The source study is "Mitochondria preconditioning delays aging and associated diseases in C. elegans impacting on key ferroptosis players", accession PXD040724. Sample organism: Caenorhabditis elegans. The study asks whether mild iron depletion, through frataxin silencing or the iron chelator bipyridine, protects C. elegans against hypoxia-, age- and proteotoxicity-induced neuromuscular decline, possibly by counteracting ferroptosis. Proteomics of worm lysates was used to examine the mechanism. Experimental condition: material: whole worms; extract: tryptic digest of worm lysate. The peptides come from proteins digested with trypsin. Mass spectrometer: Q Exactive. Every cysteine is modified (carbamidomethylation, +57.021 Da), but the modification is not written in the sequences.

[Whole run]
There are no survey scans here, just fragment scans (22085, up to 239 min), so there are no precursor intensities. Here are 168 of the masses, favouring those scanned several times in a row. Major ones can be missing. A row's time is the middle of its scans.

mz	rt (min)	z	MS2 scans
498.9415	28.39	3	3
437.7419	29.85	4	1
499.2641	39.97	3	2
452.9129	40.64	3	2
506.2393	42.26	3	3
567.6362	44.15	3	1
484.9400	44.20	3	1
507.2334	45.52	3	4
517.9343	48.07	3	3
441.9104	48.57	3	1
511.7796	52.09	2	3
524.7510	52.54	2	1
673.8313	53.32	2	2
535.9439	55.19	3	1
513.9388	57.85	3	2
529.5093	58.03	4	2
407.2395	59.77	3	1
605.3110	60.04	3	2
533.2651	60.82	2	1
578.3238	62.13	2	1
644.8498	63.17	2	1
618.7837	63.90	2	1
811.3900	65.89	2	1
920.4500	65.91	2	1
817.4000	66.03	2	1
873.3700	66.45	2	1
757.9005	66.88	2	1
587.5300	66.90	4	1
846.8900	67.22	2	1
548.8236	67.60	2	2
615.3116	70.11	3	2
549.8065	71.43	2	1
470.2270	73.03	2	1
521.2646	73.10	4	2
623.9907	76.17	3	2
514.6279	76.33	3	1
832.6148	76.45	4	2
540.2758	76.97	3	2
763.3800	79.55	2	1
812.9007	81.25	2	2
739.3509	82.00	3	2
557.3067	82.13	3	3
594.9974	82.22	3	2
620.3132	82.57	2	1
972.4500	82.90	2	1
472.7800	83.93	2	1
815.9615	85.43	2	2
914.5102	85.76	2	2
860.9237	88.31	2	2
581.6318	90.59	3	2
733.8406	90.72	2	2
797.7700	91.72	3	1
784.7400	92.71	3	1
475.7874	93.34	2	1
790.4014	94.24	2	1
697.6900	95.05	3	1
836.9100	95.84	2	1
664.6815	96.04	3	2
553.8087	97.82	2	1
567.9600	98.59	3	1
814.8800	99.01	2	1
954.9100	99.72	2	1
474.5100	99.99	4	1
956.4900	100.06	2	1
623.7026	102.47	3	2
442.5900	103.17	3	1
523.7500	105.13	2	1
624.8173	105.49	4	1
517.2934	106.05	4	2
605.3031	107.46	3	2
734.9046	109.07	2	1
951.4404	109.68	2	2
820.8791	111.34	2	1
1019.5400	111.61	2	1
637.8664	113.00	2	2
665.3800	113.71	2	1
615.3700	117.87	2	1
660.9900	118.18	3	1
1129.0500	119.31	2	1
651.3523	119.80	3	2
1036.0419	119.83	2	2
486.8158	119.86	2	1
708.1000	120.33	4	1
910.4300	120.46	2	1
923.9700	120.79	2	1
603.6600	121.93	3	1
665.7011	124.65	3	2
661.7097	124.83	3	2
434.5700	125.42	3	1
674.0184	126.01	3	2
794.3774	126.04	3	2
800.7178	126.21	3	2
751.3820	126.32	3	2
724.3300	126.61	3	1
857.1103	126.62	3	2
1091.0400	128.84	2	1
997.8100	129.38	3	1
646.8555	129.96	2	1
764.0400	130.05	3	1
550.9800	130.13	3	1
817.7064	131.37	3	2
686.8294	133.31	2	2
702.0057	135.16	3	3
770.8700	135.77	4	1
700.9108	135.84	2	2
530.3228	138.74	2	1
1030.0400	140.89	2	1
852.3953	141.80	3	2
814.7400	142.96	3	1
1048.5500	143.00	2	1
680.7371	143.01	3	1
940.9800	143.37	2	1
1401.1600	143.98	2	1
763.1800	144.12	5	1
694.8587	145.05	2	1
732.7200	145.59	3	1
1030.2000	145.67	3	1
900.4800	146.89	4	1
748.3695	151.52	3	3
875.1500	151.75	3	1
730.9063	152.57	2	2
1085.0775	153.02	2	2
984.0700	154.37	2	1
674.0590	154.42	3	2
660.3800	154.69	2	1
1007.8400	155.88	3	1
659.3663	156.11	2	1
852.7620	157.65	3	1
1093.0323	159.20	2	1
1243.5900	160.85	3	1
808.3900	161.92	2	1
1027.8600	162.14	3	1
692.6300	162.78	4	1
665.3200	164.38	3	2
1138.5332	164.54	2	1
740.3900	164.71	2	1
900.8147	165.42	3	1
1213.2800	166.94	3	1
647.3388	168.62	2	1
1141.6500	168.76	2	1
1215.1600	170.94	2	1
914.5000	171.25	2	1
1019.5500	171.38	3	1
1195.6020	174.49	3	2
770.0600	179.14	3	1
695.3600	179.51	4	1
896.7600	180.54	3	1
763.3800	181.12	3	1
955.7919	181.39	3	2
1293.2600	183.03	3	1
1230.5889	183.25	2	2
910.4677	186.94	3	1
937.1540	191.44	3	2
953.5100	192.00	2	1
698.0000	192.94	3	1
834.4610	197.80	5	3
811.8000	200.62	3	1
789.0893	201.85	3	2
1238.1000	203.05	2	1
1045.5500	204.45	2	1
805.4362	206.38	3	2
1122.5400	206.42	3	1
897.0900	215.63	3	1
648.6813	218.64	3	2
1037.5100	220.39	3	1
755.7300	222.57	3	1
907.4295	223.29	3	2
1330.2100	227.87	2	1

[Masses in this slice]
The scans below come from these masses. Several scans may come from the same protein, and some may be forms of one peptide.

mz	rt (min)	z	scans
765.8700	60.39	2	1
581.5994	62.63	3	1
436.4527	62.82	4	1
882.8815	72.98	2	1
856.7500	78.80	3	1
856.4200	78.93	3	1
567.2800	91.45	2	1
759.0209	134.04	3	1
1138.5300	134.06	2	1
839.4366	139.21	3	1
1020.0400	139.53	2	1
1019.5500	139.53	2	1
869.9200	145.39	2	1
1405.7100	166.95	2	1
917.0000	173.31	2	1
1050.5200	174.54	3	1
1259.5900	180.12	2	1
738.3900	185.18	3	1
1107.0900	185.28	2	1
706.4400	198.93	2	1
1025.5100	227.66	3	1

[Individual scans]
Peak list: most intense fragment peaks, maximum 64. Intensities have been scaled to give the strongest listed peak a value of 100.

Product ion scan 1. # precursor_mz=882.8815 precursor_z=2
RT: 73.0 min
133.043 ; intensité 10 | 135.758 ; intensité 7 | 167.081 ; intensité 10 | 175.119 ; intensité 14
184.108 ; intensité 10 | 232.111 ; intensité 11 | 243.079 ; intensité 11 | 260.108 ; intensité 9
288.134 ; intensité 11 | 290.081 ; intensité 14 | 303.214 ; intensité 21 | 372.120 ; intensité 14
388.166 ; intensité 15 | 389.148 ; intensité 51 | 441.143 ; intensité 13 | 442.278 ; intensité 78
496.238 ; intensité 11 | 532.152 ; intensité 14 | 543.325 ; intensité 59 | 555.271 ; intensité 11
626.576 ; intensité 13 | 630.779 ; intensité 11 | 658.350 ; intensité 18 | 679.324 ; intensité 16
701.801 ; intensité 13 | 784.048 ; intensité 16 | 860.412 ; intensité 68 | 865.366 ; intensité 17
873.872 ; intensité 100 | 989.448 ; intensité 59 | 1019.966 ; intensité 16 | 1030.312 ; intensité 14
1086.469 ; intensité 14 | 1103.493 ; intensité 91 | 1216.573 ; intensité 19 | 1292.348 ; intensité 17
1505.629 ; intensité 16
Annotation: 175.119 = y1 +R | 442.278 = y4 +PLG | 543.325 = y5 +T | 658.350 = y6 +D | 860.412 = y8 +SD | 989.448 = y9 +E | 1103.493 = y10 +N | 1216.573 = y11 +L | 1505.629 = y13 +EC | 260.108 = b2 +QM | 389.148 = b3 +E | 1086.469 = y10-NH3 | 243.079 = b2-NH3 | 372.120 = b3-NH3 | 532.152 = b4-NH3 | 232.111 = a2 | 873.872 = prec-H2O^2 | 290.081 = internal-EC | 388.166 = internal-CLN | 133.043 = imm(C(cam))
Putative IDs: {"QMECLNESDDTPLGR": 0.99}
Source protein: Thioredoxin-like protein (txl-1, G5EES9)

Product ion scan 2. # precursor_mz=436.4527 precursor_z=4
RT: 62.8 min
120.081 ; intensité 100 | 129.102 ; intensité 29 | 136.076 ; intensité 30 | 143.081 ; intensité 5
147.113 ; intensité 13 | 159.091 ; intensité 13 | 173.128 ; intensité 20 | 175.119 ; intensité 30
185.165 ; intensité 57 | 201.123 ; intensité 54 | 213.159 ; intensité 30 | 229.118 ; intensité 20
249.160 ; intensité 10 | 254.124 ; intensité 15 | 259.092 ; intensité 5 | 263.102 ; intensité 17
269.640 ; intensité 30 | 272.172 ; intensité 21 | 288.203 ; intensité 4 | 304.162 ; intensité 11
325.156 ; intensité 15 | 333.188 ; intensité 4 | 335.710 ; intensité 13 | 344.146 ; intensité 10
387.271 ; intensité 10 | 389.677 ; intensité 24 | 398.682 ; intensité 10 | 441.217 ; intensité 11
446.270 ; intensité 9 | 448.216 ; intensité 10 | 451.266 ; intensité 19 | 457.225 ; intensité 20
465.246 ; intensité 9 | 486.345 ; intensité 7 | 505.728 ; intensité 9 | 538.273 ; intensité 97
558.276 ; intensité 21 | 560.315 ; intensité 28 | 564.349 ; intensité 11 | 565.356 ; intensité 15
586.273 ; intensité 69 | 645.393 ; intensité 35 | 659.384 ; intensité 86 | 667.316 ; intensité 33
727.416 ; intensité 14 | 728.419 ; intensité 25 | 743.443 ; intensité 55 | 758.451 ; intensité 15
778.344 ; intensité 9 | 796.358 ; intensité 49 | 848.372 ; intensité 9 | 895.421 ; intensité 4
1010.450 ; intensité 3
Annotation: 175.119 = y1 +R | 304.162 = y2 +E | 441.217 = y3 +H | 538.273 = y4 +P | 269.640 = y4^2 | 667.316 = y5 +E | 796.358 = y6 +E | 398.682 = y6^2 | 895.421 = y7 +V | 448.216 = y7^2 | 1010.450 = y8 +D | 505.728 = y8^2 | 457.225 = b3 +NRW | 229.118 = b3^2 | 586.273 = b4 +E | 848.372 = b6 +FD | 325.156 = y5-H2O^2 | 778.344 = y6-H2O | 389.677 = y6-H2O^2 | 254.124 = b2-NH3 | 558.276 = a4 | 259.092 = internal-EE | 263.102 = internal-FD | 344.146 = internal-DVE | 120.081 = imm(F) | 159.091 = imm(W)
Putative IDs: {"NRWEFDVEEPHER": 0.99}
Source protein: NADH dehydrogenase [ubiquinone] iron-sulfur protein 4, mitochondrial (lpd-5, Q9N4L8)

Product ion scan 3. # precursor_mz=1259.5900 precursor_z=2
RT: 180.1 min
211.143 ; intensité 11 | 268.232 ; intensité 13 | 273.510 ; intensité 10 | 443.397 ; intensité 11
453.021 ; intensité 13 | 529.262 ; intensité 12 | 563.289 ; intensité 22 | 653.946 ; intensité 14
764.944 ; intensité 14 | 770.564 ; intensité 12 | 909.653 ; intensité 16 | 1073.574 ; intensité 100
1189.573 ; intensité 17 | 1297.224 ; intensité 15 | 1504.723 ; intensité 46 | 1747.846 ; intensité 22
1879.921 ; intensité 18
Annotation: 563.289 = y5 | 1073.574 = y10 | 1504.723 = y15 | 1747.846 = y17 +GW | 211.143 = internal-PL
Putative IDs: {"WENPLMGWSGTADPLSNVGMDLK": 0.60}
Source protein: NADH dehydrogenase [ubiquinone] iron-sulfur protein 4, mitochondrial (lpd-5, Q9N4L8), if the peptide is right

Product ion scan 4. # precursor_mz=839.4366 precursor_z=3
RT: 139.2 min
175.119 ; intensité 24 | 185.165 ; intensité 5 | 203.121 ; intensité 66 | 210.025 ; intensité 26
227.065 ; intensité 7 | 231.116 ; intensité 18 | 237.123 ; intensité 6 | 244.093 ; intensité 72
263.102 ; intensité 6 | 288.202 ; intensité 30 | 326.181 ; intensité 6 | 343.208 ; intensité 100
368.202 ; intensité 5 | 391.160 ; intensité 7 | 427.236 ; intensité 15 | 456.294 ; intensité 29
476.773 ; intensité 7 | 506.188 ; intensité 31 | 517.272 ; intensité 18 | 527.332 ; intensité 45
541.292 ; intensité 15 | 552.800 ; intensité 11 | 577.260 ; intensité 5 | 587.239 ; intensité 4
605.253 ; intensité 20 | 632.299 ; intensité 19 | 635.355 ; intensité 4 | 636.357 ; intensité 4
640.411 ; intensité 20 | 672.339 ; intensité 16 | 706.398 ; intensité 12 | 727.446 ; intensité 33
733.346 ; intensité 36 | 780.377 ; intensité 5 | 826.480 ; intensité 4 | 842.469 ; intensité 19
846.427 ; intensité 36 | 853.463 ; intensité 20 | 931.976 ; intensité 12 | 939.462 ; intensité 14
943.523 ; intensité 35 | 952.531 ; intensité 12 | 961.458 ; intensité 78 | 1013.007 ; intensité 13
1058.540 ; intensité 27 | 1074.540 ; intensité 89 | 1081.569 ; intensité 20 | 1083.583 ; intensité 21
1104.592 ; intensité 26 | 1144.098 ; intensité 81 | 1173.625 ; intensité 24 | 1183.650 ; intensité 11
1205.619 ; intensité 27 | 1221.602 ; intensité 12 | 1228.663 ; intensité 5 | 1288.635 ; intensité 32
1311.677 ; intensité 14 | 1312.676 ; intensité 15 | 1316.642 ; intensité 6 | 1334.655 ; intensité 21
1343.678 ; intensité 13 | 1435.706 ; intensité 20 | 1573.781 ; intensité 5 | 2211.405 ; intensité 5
Annotation: 175.119 = y1 +R | 343.208 = y3 +PA | 456.294 = y4 +I | 527.332 = y5 +A | 640.411 = y6 +L | 727.446 = y7 +S | 842.469 = y8 +D | 943.523 = y9 +T | 1058.540 = y10 +D | 1205.619 = y11 +F | 1334.655 = y12 +E | 231.116 = b2 +MV | 1083.583 = b10 | 1311.677 = b12 +VE | 1573.781 = b14 +FD | 326.181 = y3-NH3 | 1316.642 = y12-H2O | 203.121 = a2 | 368.202 = internal-PNR | 1312.676 = b12+i
Putative IDs: {"MVPNRPGIAFVEFDTDSLAIPAR": 0.99}
Source protein: RRM domain-containing protein (rnp-2, Q21322)
Likely also present: DQFDVIDLTDNDIR, charge 2, m/z 839.90; its peaks: 244.093 = b2 | 288.202 = y2 | 391.160 = b3 | 506.188 = b4 | 517.272 = y4 | 605.253 = b5 | 632.299 = y5 | 733.346 = y6 | 846.427 = y7 | 961.458 = y8 | 1074.540 = y9 | 1288.635 = y11 | 1435.706 = y12

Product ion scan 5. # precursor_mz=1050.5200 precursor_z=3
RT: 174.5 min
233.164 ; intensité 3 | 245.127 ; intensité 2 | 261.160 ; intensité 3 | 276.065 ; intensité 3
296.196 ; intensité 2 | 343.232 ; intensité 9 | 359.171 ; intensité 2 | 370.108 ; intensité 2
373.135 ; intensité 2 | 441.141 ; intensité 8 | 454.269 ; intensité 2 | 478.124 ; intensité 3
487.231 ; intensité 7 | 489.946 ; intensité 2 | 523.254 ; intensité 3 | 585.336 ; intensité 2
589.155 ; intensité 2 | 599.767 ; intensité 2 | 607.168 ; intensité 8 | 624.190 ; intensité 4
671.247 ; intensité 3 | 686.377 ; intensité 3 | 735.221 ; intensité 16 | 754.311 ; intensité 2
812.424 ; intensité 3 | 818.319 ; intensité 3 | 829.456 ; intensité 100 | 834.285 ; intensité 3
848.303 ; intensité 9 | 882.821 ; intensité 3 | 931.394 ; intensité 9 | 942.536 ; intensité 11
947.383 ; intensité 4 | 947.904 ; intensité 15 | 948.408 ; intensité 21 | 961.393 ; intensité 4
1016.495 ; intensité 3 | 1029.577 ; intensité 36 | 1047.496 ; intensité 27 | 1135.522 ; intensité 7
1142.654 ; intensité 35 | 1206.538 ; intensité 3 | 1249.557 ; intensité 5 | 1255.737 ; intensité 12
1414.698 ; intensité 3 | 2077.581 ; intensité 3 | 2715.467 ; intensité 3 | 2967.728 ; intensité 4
Annotation: 343.232 = y3 +PVK | 585.336 = y5 +NQ | 829.456 = y7 +PF | 942.536 = y8 +L | 1029.577 = y9 +S | 1142.654 = y10 +I | 1255.737 = y11 +I | 261.160 = b2 +FL | 948.408 = b8 | 1047.496 = b9 +V | 1249.557 = b11 +SD | 454.269 = y4-NH3 | 812.424 = y7-NH3 | 818.319 = b7-NH3 | 931.394 = b8-NH3 | 233.164 = a2 | 245.127 = internal-PF | 276.065 = internal-DC | 359.171 = internal-PFN | 373.135 = internal-DEQ | 478.124 = internal-SDCD | 487.231 = internal-CNLV
Putative IDs: {"FLEGNCNLVSDCDEQLIISLPFNQPVK": 0.90}
Source protein: Thioredoxin-like protein (txl-1, G5EES9)

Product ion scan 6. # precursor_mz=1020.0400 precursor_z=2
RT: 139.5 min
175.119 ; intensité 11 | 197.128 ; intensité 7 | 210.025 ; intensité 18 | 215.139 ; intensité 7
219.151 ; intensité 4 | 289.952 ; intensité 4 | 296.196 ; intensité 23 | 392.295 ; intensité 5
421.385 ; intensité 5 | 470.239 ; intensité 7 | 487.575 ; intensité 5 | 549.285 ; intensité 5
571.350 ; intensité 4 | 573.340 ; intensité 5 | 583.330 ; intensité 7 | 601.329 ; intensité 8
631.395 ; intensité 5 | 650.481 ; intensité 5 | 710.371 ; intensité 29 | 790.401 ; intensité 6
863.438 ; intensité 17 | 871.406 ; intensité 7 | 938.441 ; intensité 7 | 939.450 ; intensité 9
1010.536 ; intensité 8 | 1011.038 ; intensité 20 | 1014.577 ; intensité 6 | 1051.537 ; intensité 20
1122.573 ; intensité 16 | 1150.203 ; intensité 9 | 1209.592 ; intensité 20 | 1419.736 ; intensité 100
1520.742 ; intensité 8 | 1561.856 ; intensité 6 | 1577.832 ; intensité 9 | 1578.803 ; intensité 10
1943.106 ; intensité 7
Annotation: 175.119 = y1 +R | 938.441 = y7 | 1051.537 = y8 +L | 1122.573 = y9 +A | 1209.592 = y10 +S | 1419.736 = y12 +PL | 710.371 = y12^2 | 1577.832 = y14 +GT | 215.139 = b2 +LT | 197.128 = b2-H2O | 296.196 = b3-H2O | 601.329 = b6-H2O | 1010.536 = prec-H2O^2 | 1011.038 = prec-NH3^2 | 939.450 = y7+i
Putative IDs: {"LTVFGTPLSALNMNEFKR picked at isotope +1": 0.90}
Source protein: Thioredoxin-like protein (txl-1, G5EES9)

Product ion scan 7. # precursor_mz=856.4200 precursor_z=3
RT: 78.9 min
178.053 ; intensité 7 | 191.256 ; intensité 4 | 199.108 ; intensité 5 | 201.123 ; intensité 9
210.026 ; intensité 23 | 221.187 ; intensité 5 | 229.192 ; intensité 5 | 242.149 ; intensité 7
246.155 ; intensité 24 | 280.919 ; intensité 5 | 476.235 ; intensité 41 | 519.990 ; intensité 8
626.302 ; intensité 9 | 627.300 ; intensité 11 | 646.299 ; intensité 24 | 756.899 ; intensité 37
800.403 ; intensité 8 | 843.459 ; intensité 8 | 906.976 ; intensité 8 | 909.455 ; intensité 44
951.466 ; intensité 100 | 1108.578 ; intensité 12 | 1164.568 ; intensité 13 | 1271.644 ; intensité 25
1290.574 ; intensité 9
Annotation: 246.155 = y2 +AR | 626.302 = y5 +HQD | 951.466 = y8 +PLD | 476.235 = y8^2 | 1164.568 = y11 +GGV | 199.108 = b2 +TP | 1290.574 = b12
Putative IDs: {"TPVKVSSDETMDIGGVPLDHQDAR": 0.90}
Source protein: NADH dehydrogenase [ubiquinone] iron-sulfur protein 4, mitochondrial (lpd-5, Q9N4L8)

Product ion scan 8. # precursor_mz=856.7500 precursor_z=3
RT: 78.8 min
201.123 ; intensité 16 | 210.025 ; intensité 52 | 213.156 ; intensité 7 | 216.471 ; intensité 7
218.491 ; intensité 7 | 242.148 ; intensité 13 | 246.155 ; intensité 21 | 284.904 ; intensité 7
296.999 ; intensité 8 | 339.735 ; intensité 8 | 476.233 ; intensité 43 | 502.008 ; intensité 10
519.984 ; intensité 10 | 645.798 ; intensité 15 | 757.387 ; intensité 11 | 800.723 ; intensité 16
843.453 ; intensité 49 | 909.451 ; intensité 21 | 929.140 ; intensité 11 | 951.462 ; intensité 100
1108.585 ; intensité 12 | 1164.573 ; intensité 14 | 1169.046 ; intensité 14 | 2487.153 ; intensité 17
Annotation: 246.155 = y2 +AR | 951.462 = y8 | 476.233 = y8^2 | 1164.573 = y11 +GGV | 645.798 = b12^2
Putative IDs: {"TPVKVSSDETMDIGGVPLDHQDAR picked at isotope +1": 0.60}
Source protein: NADH dehydrogenase [ubiquinone] iron-sulfur protein 4, mitochondrial (lpd-5, Q9N4L8), if the peptide is right

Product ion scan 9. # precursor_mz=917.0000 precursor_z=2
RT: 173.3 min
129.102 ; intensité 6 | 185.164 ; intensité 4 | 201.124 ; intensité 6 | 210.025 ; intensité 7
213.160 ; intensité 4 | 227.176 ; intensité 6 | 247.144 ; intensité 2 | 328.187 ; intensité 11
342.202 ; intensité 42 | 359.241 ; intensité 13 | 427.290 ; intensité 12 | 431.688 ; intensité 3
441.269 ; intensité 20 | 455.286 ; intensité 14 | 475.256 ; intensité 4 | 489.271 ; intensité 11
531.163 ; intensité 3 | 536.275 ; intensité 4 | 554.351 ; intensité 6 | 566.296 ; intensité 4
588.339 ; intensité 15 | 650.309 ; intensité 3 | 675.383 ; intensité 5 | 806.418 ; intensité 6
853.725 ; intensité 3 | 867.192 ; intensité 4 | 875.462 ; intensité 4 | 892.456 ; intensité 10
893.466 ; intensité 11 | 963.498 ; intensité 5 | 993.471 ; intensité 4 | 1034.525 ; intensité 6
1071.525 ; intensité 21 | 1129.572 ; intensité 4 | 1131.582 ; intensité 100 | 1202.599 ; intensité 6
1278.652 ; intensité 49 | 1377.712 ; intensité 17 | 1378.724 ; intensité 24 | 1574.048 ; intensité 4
Annotation: 359.241 = y3 +IAR | 892.456 = y8 | 963.498 = y9 +A | 1034.525 = y10 +A | 1131.582 = y11 +P | 566.296 = y11^2 | 1278.652 = y12 +F | 1377.712 = y13 +V | 227.176 = b2 +LL | 342.202 = b3 +D | 455.286 = b4 +I | 554.351 = b5 +V | 427.290 = a4 | 185.164 = internal-IV-CO | 213.160 = internal-IV | 247.144 = internal-VF | 328.187 = internal-DIV | 441.269 = internal-LDIV | 475.256 = internal-DIVF | 893.466 = y8+i | 1378.724 = y13+i
Putative IDs: {"LLDIVFPAASTMVDIAR picked at isotope +1": 0.90}
Source protein: T-complex protein 1 subunit eta (cct-7, Q9TZS5)

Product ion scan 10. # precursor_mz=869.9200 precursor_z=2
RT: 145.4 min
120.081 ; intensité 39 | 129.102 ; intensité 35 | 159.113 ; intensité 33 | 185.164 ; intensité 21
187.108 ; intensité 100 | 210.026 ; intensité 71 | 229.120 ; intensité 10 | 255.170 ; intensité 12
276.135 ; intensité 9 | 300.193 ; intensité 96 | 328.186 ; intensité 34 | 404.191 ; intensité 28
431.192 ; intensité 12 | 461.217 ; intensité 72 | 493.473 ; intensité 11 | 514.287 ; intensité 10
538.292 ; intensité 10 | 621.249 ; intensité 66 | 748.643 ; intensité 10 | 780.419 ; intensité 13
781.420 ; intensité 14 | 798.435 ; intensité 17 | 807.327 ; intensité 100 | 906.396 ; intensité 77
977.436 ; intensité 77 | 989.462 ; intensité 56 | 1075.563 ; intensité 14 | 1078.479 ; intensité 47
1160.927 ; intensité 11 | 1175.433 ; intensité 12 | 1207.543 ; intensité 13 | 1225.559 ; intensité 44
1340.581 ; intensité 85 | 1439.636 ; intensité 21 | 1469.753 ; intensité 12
Annotation: 404.191 = y3 +PCK | 461.217 = y4 +G | 621.249 = y5 +C | 807.327 = y6 +W | 906.396 = y7 +V | 977.436 = y8 +A | 1078.479 = y9 +T | 1225.559 = y10 +F | 1340.581 = y11 +D | 1439.636 = y12 +V | 187.108 = b2 +SV | 300.193 = b3 +I | 514.287 = b5 +VD | 129.102 = y1-H2O | 1207.543 = y10-H2O | 159.113 = a2 | 328.186 = internal-IVD | 120.081 = imm(F)
Putative IDs: {"SVIVDFTAVWCGPCK": 0.99}
Source protein: Thioredoxin-like protein (txl-1, G5EES9)

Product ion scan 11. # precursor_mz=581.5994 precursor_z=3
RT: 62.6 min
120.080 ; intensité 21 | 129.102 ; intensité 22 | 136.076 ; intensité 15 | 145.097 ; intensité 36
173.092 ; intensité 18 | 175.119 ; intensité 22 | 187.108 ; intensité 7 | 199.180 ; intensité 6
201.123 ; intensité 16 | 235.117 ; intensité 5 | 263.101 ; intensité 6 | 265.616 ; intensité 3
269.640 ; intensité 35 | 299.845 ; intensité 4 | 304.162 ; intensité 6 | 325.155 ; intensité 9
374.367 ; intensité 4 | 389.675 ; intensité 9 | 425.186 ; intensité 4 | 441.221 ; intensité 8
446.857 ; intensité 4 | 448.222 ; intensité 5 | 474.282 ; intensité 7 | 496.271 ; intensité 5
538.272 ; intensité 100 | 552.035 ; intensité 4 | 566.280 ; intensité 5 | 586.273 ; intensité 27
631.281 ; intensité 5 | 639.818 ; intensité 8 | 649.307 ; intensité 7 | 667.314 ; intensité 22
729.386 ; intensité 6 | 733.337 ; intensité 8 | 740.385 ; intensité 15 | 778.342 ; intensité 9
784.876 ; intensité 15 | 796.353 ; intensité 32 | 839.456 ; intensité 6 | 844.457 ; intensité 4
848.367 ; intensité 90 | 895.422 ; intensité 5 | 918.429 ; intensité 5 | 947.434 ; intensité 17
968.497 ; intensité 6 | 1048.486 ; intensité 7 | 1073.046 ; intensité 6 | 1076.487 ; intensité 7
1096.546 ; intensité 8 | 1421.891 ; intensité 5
The same neutral mass as scan 2, at another charge and at about the same time. Shared peaks include that scan's y2, y3, y4, y4^2, y5, y6, y7 and y7^2.
Annotation: 175.119 = y1 +R | 304.162 = y2 +E | 441.221 = y3 +H | 538.272 = y4 +P | 269.640 = y4^2 | 667.314 = y5 +E | 796.353 = y6 +E | 895.422 = y7 +V | 448.222 = y7^2 | 586.273 = b4 | 733.337 = b5 +F | 848.367 = b6 +D | 947.434 = b7 +V | 1076.487 = b8 +E | 649.307 = y5-H2O | 325.155 = y5-H2O^2 | 778.342 = y6-H2O | 389.675 = y6-H2O^2 | 1048.486 = a8 | 235.117 = internal-PH | 263.101 = internal-FD | 120.080 = imm(F)
Putative IDs: {"NRWEFDVEEPHER": 0.99}
Source protein: NADH dehydrogenase [ubiquinone] iron-sulfur protein 4, mitochondrial (lpd-5, Q9N4L8)
Likely also present: TASGEQAQEVHEWIR, charge 3, m/z 580.95; its peaks: 173.092 = b2 | 474.282 = y3 | 740.385 = y5 | 839.456 = y6 | 968.497 = y7 | 1096.546 = y8

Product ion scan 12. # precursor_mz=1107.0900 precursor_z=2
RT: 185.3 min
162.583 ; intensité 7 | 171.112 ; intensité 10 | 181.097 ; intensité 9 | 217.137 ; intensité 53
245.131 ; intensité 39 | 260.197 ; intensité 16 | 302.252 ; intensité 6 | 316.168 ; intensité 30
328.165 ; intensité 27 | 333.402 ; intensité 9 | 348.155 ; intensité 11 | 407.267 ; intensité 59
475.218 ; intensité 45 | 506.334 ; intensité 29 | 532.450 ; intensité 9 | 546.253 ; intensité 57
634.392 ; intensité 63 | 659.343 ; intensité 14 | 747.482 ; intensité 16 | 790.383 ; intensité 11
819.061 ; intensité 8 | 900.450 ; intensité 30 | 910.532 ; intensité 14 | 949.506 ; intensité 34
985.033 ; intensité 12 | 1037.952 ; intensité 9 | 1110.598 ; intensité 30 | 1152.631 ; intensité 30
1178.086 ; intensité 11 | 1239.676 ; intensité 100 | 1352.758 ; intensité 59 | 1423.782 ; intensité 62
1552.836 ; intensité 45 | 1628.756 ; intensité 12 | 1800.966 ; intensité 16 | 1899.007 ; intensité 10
Annotation: 260.197 = y2 +LK | 407.267 = y3 +F | 506.334 = y4 +V | 634.392 = y6 +GA | 747.482 = y7 +L | 910.532 = y8 +Y | 1152.631 = y10 +NQ | 1239.676 = y11 +S | 1352.758 = y12 +L | 1423.782 = y13 +A | 1552.836 = y14 +E | 1800.966 = y16 +TF | 949.506 = y17^2 +P | 985.033 = y18^2 +A | 245.131 = b2 +MI | 316.168 = b3 +A | 790.383 = b7 | 217.137 = a2 | 171.112 = internal-LG | 348.155 = internal-FEA | 475.218 = internal-PTFE | 546.253 = internal-PTFEA | 659.343 = internal-PTFEAL
Putative IDs: {"MIAPTFEALSNQYLGAVFLK": 0.99}
Source protein: Thioredoxin-like protein (txl-1, G5EES9)

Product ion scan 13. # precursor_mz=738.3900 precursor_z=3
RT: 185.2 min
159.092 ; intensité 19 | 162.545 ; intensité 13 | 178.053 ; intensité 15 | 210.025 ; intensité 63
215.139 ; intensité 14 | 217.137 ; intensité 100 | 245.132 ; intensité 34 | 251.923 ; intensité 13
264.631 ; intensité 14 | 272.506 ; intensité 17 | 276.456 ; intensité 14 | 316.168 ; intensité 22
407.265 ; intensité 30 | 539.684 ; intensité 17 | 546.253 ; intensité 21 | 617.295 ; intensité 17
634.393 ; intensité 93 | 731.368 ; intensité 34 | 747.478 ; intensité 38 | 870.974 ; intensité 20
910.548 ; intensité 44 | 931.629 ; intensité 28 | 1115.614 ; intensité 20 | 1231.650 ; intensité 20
The same neutral mass as scan 12, at another charge and at about the same time. The peaks in common include that scan's b2, b3, y3, y6, y7 and y8.
Annotation: 407.265 = y3 +FLK | 634.393 = y6 +GAV | 747.478 = y7 +L | 910.548 = y8 +Y | 245.132 = b2 +MI | 316.168 = b3 +A | 217.137 = a2 | 546.253 = internal-PTFEA
Putative IDs: {"MIAPTFEALSNQYLGAVFLK": 0.90}
Source protein: Thioredoxin-like protein (txl-1, G5EES9)

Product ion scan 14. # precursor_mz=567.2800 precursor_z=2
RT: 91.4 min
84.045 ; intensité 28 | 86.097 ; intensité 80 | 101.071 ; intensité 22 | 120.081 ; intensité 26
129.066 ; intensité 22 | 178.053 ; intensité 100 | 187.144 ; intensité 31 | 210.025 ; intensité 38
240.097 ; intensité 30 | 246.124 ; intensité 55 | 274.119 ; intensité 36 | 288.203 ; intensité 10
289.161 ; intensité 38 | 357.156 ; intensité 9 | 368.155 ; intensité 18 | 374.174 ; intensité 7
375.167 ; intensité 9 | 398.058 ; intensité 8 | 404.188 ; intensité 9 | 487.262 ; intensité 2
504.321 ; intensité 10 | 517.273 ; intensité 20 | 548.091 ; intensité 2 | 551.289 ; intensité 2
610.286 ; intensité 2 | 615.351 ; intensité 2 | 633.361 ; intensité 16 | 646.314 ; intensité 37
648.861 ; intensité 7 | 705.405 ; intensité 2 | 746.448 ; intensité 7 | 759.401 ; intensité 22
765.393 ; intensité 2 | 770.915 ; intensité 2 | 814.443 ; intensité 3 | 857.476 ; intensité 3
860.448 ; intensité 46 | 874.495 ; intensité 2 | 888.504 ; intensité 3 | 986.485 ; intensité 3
Annotation: 289.161 = y2 +NR | 404.188 = y3 +D | 517.273 = y4 +L | 646.314 = y5 +E | 759.401 = y6 +I | 860.448 = y7 +T | 274.119 = b2 +SW | 375.167 = b3 +T | 357.156 = b3-H2O | 246.124 = a2 | 84.045 = imm(E-H2O) | 86.097 = imm(L/I)
Putative IDs: {"SWTIELDNR": 0.99}
Source protein: NADH dehydrogenase [ubiquinone] iron-sulfur protein 4, mitochondrial (lpd-5, Q9N4L8)

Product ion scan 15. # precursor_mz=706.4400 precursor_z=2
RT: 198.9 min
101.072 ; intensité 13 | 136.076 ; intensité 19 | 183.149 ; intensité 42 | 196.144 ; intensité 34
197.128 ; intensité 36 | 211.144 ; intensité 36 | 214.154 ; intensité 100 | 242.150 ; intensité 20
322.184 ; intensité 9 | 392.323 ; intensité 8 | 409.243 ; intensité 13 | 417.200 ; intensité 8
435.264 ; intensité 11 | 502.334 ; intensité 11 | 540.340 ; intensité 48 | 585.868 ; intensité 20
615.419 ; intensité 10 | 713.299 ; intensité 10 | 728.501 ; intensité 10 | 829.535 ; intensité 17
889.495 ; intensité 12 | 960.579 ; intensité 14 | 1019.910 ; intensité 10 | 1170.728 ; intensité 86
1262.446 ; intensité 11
Annotation: 502.334 = y4 | 615.419 = y5 +L | 728.501 = y6 +L | 1170.728 = y10 | 585.868 = y10^2 | 242.150 = b2 +QI | 435.264 = b4-NH3 | 101.072 = a1 | 214.154 = a2 | 183.149 = internal-IP-CO | 211.144 = internal-IP
Putative IDs: {"QIPLMTLLTILR": 0.99}
Source protein: Uncharacterized protein (CELE_Y53C10A.6, A5HWA4)

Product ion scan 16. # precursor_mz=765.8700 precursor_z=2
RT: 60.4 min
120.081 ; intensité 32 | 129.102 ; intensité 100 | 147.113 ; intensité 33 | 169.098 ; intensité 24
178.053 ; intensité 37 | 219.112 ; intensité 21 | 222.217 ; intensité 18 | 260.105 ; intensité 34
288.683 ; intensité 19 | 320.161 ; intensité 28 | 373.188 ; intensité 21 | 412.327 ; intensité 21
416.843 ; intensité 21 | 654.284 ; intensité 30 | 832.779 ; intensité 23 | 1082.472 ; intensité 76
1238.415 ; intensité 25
Annotation: 147.113 = y1 +K | 654.284 = y5 | 1082.472 = y9 | 219.112 = b2 +FA | 320.161 = b3 +T | 129.102 = y1-H2O | 120.081 = imm(F)
Putative IDs: {"FATKEDAIAFCEK picked at isotope +1": 0.90}
Source protein: NADH dehydrogenase [ubiquinone] iron-sulfur protein 4, mitochondrial (lpd-5, Q9N4L8)

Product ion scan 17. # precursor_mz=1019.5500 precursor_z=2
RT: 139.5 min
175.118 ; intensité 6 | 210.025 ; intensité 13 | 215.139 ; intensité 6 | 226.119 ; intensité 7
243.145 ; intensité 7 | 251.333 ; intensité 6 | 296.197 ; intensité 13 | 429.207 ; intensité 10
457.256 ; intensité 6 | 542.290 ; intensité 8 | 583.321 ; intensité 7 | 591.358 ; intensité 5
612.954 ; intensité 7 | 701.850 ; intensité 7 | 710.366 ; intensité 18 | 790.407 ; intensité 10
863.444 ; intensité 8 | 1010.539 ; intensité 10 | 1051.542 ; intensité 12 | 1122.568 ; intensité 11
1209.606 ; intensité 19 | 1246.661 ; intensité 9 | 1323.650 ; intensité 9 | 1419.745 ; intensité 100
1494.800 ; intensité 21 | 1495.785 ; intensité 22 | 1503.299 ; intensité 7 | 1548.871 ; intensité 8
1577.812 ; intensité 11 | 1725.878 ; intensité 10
Annotation: 175.118 = y1 +R | 1051.542 = y8 | 1122.568 = y9 +A | 1209.606 = y10 +S | 1419.745 = y12 +PL | 710.366 = y12^2 | 1577.812 = y14 +GT | 215.139 = b2 +LT | 701.850 = y12-NH3^2 | 296.197 = b3-H2O | 1010.539 = prec-H2O^2
Putative IDs: {"LTVFGTPLSALNMNEFKR": 0.90}
Source protein: Thioredoxin-like protein (txl-1, G5EES9)

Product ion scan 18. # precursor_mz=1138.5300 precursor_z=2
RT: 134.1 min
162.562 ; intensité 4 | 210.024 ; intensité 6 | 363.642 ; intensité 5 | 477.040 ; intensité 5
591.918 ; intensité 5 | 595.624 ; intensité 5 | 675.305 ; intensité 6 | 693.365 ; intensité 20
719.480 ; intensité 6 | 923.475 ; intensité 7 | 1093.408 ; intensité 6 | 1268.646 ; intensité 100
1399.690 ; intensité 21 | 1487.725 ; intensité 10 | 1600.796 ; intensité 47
Annotation: 693.365 = y6 | 923.475 = y8 +MV | 1268.646 = y11 +PTF | 1399.690 = y12 +M | 675.305 = b7
Putative IDs: {"TSSENGVNSMPTFMVFQSGVR picked at isotope +1": 0.70, "TSSEN[+0.9840]GVNSMPTFMVFQSGVR": 0.15}
Source protein: Thioredoxin-like protein (txl-1, G5EES9)

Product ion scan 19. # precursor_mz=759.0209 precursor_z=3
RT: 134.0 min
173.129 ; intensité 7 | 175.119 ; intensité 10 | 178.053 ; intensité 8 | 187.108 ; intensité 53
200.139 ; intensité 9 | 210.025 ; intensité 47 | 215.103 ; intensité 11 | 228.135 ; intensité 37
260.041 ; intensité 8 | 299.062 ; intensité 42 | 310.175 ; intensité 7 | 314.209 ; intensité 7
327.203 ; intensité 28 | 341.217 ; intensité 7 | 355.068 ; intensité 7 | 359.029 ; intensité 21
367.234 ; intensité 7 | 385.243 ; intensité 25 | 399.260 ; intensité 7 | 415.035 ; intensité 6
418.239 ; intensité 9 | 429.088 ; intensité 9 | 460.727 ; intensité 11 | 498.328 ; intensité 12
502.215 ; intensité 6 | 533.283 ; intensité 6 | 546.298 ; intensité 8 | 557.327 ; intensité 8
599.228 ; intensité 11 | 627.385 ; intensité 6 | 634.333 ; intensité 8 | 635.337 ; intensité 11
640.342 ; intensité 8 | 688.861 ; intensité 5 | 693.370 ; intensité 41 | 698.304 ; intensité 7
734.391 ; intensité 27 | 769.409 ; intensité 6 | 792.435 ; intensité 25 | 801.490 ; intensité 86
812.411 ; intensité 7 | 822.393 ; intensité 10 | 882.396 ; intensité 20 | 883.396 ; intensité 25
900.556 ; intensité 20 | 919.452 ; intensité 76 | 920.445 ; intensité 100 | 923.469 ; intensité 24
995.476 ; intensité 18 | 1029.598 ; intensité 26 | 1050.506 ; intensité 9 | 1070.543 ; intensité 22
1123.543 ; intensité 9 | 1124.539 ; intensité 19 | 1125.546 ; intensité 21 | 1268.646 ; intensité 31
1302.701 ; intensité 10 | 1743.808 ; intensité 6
Annotation: 175.119 = y1 +R | 418.239 = y4 +SGV | 546.298 = y5 +Q | 693.370 = y6 +F | 792.435 = y7 +V | 923.469 = y8 +M | 1070.543 = y9 +F | 1268.646 = y11 +PT
Putative IDs: {"TSSENGVNSMPTFMVFQSGVR": 0.90}
Source protein: Thioredoxin-like protein (txl-1, G5EES9)

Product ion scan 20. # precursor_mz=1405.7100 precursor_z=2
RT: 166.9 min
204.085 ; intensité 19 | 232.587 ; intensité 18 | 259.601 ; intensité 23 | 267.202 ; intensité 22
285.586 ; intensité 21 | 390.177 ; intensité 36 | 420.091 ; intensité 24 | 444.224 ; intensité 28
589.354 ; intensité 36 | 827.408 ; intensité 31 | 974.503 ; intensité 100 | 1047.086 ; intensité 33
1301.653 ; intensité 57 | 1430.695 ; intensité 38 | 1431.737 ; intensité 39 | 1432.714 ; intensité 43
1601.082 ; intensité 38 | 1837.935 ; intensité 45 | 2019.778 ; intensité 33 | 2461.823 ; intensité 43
Annotation: 589.354 = y5 | 974.503 = y10 | 1301.653 = y13 +NNV | 1430.695 = y14 +E | 1837.935 = y17 +FFI | 390.177 = b3 +FQN | 827.408 = b7-NH3
Putative IDs: {"FQNVQNIQFFIENNVGGGDVTELVK picked at isotope +1": 0.70, "FQNVQN[+0.9840]IQFFIENNVGGGDVTELVK": 0.10}
Source protein: Thioredoxin-like protein (txl-1, G5EES9)

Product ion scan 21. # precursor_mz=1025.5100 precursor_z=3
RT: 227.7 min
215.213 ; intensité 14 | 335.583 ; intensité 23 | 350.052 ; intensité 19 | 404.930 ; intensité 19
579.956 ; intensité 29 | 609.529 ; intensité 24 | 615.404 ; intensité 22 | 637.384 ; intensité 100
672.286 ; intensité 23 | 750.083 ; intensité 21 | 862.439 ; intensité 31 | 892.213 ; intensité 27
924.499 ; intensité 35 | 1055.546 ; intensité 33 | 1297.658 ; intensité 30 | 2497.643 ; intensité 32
Annotation: 924.499 = y8 | 1055.546 = y9 +M | 1297.658 = y11 +EI | 862.439 = b7
Putative IDs: {"ILFCTNLPDSATAEMLEIMFNQFAGLK": 0.60}
Source protein: RRM domain-containing protein (rnp-2, Q21322), if the peptide is right

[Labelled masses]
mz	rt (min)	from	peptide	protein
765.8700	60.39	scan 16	FATKEDAIAFCEK picked at isotope +1	lpd-5
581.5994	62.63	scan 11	NRWEFDVEEPHER	lpd-5
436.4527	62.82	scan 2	NRWEFDVEEPHER	lpd-5
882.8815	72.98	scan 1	QMECLNESDDTPLGR	txl-1
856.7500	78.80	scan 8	TPVKVSSDETMDIGGVPLDHQDAR picked at isotope +1 (uncertain)	lpd-5, if the peptide is right
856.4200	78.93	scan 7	TPVKVSSDETMDIGGVPLDHQDAR	lpd-5
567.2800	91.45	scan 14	SWTIELDNR	lpd-5
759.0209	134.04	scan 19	TSSENGVNSMPTFMVFQSGVR	txl-1
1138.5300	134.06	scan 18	TSSENGVNSMPTFMVFQSGVR picked at isotope +1 (uncertain)	txl-1
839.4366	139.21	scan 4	MVPNRPGIAFVEFDTDSLAIPAR	rnp-2
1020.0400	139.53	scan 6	LTVFGTPLSALNMNEFKR picked at isotope +1	txl-1
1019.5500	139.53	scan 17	LTVFGTPLSALNMNEFKR	txl-1
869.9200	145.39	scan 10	SVIVDFTAVWCGPCK	txl-1
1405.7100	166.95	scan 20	FQNVQNIQFFIENNVGGGDVTELVK picked at isotope +1 (uncertain)	txl-1
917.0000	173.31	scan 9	LLDIVFPAASTMVDIAR picked at isotope +1	cct-7
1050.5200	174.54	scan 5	FLEGNCNLVSDCDEQLIISLPFNQPVK	txl-1
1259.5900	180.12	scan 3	WENPLMGWSGTADPLSNVGMDLK (uncertain)	lpd-5, if the peptide is right
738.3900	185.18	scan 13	MIAPTFEALSNQYLGAVFLK	txl-1
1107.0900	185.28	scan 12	MIAPTFEALSNQYLGAVFLK	txl-1
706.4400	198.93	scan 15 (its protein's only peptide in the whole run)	QIPLMTLLTILR	Uncharacterized protein (A5HWA4) (rests on one peptide)
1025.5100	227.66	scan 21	ILFCTNLPDSATAEMLEIMFNQFAGLK (uncertain)	rnp-2, if the peptide is right

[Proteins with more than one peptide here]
- Scans 1, 5, 6, 10, 12, 13, 17, 18, 19 and 20: 7 peptides of Thioredoxin-like protein (txl-1, G5EES9). These scans cover residues 23-57, 66-86, 129-170 and 232-274 of its 284 residues.
- Scans 2, 7, 11, 14 and 16: 4 peptides of NADH dehydrogenase [ubiquinone] iron-sulfur protein 4, mitochondrial (lpd-5, Q9N4L8). These scans cover residues 51-74, 95-103 and 129-154 of its 176 residues. Scans 3 and 8 may belong here too.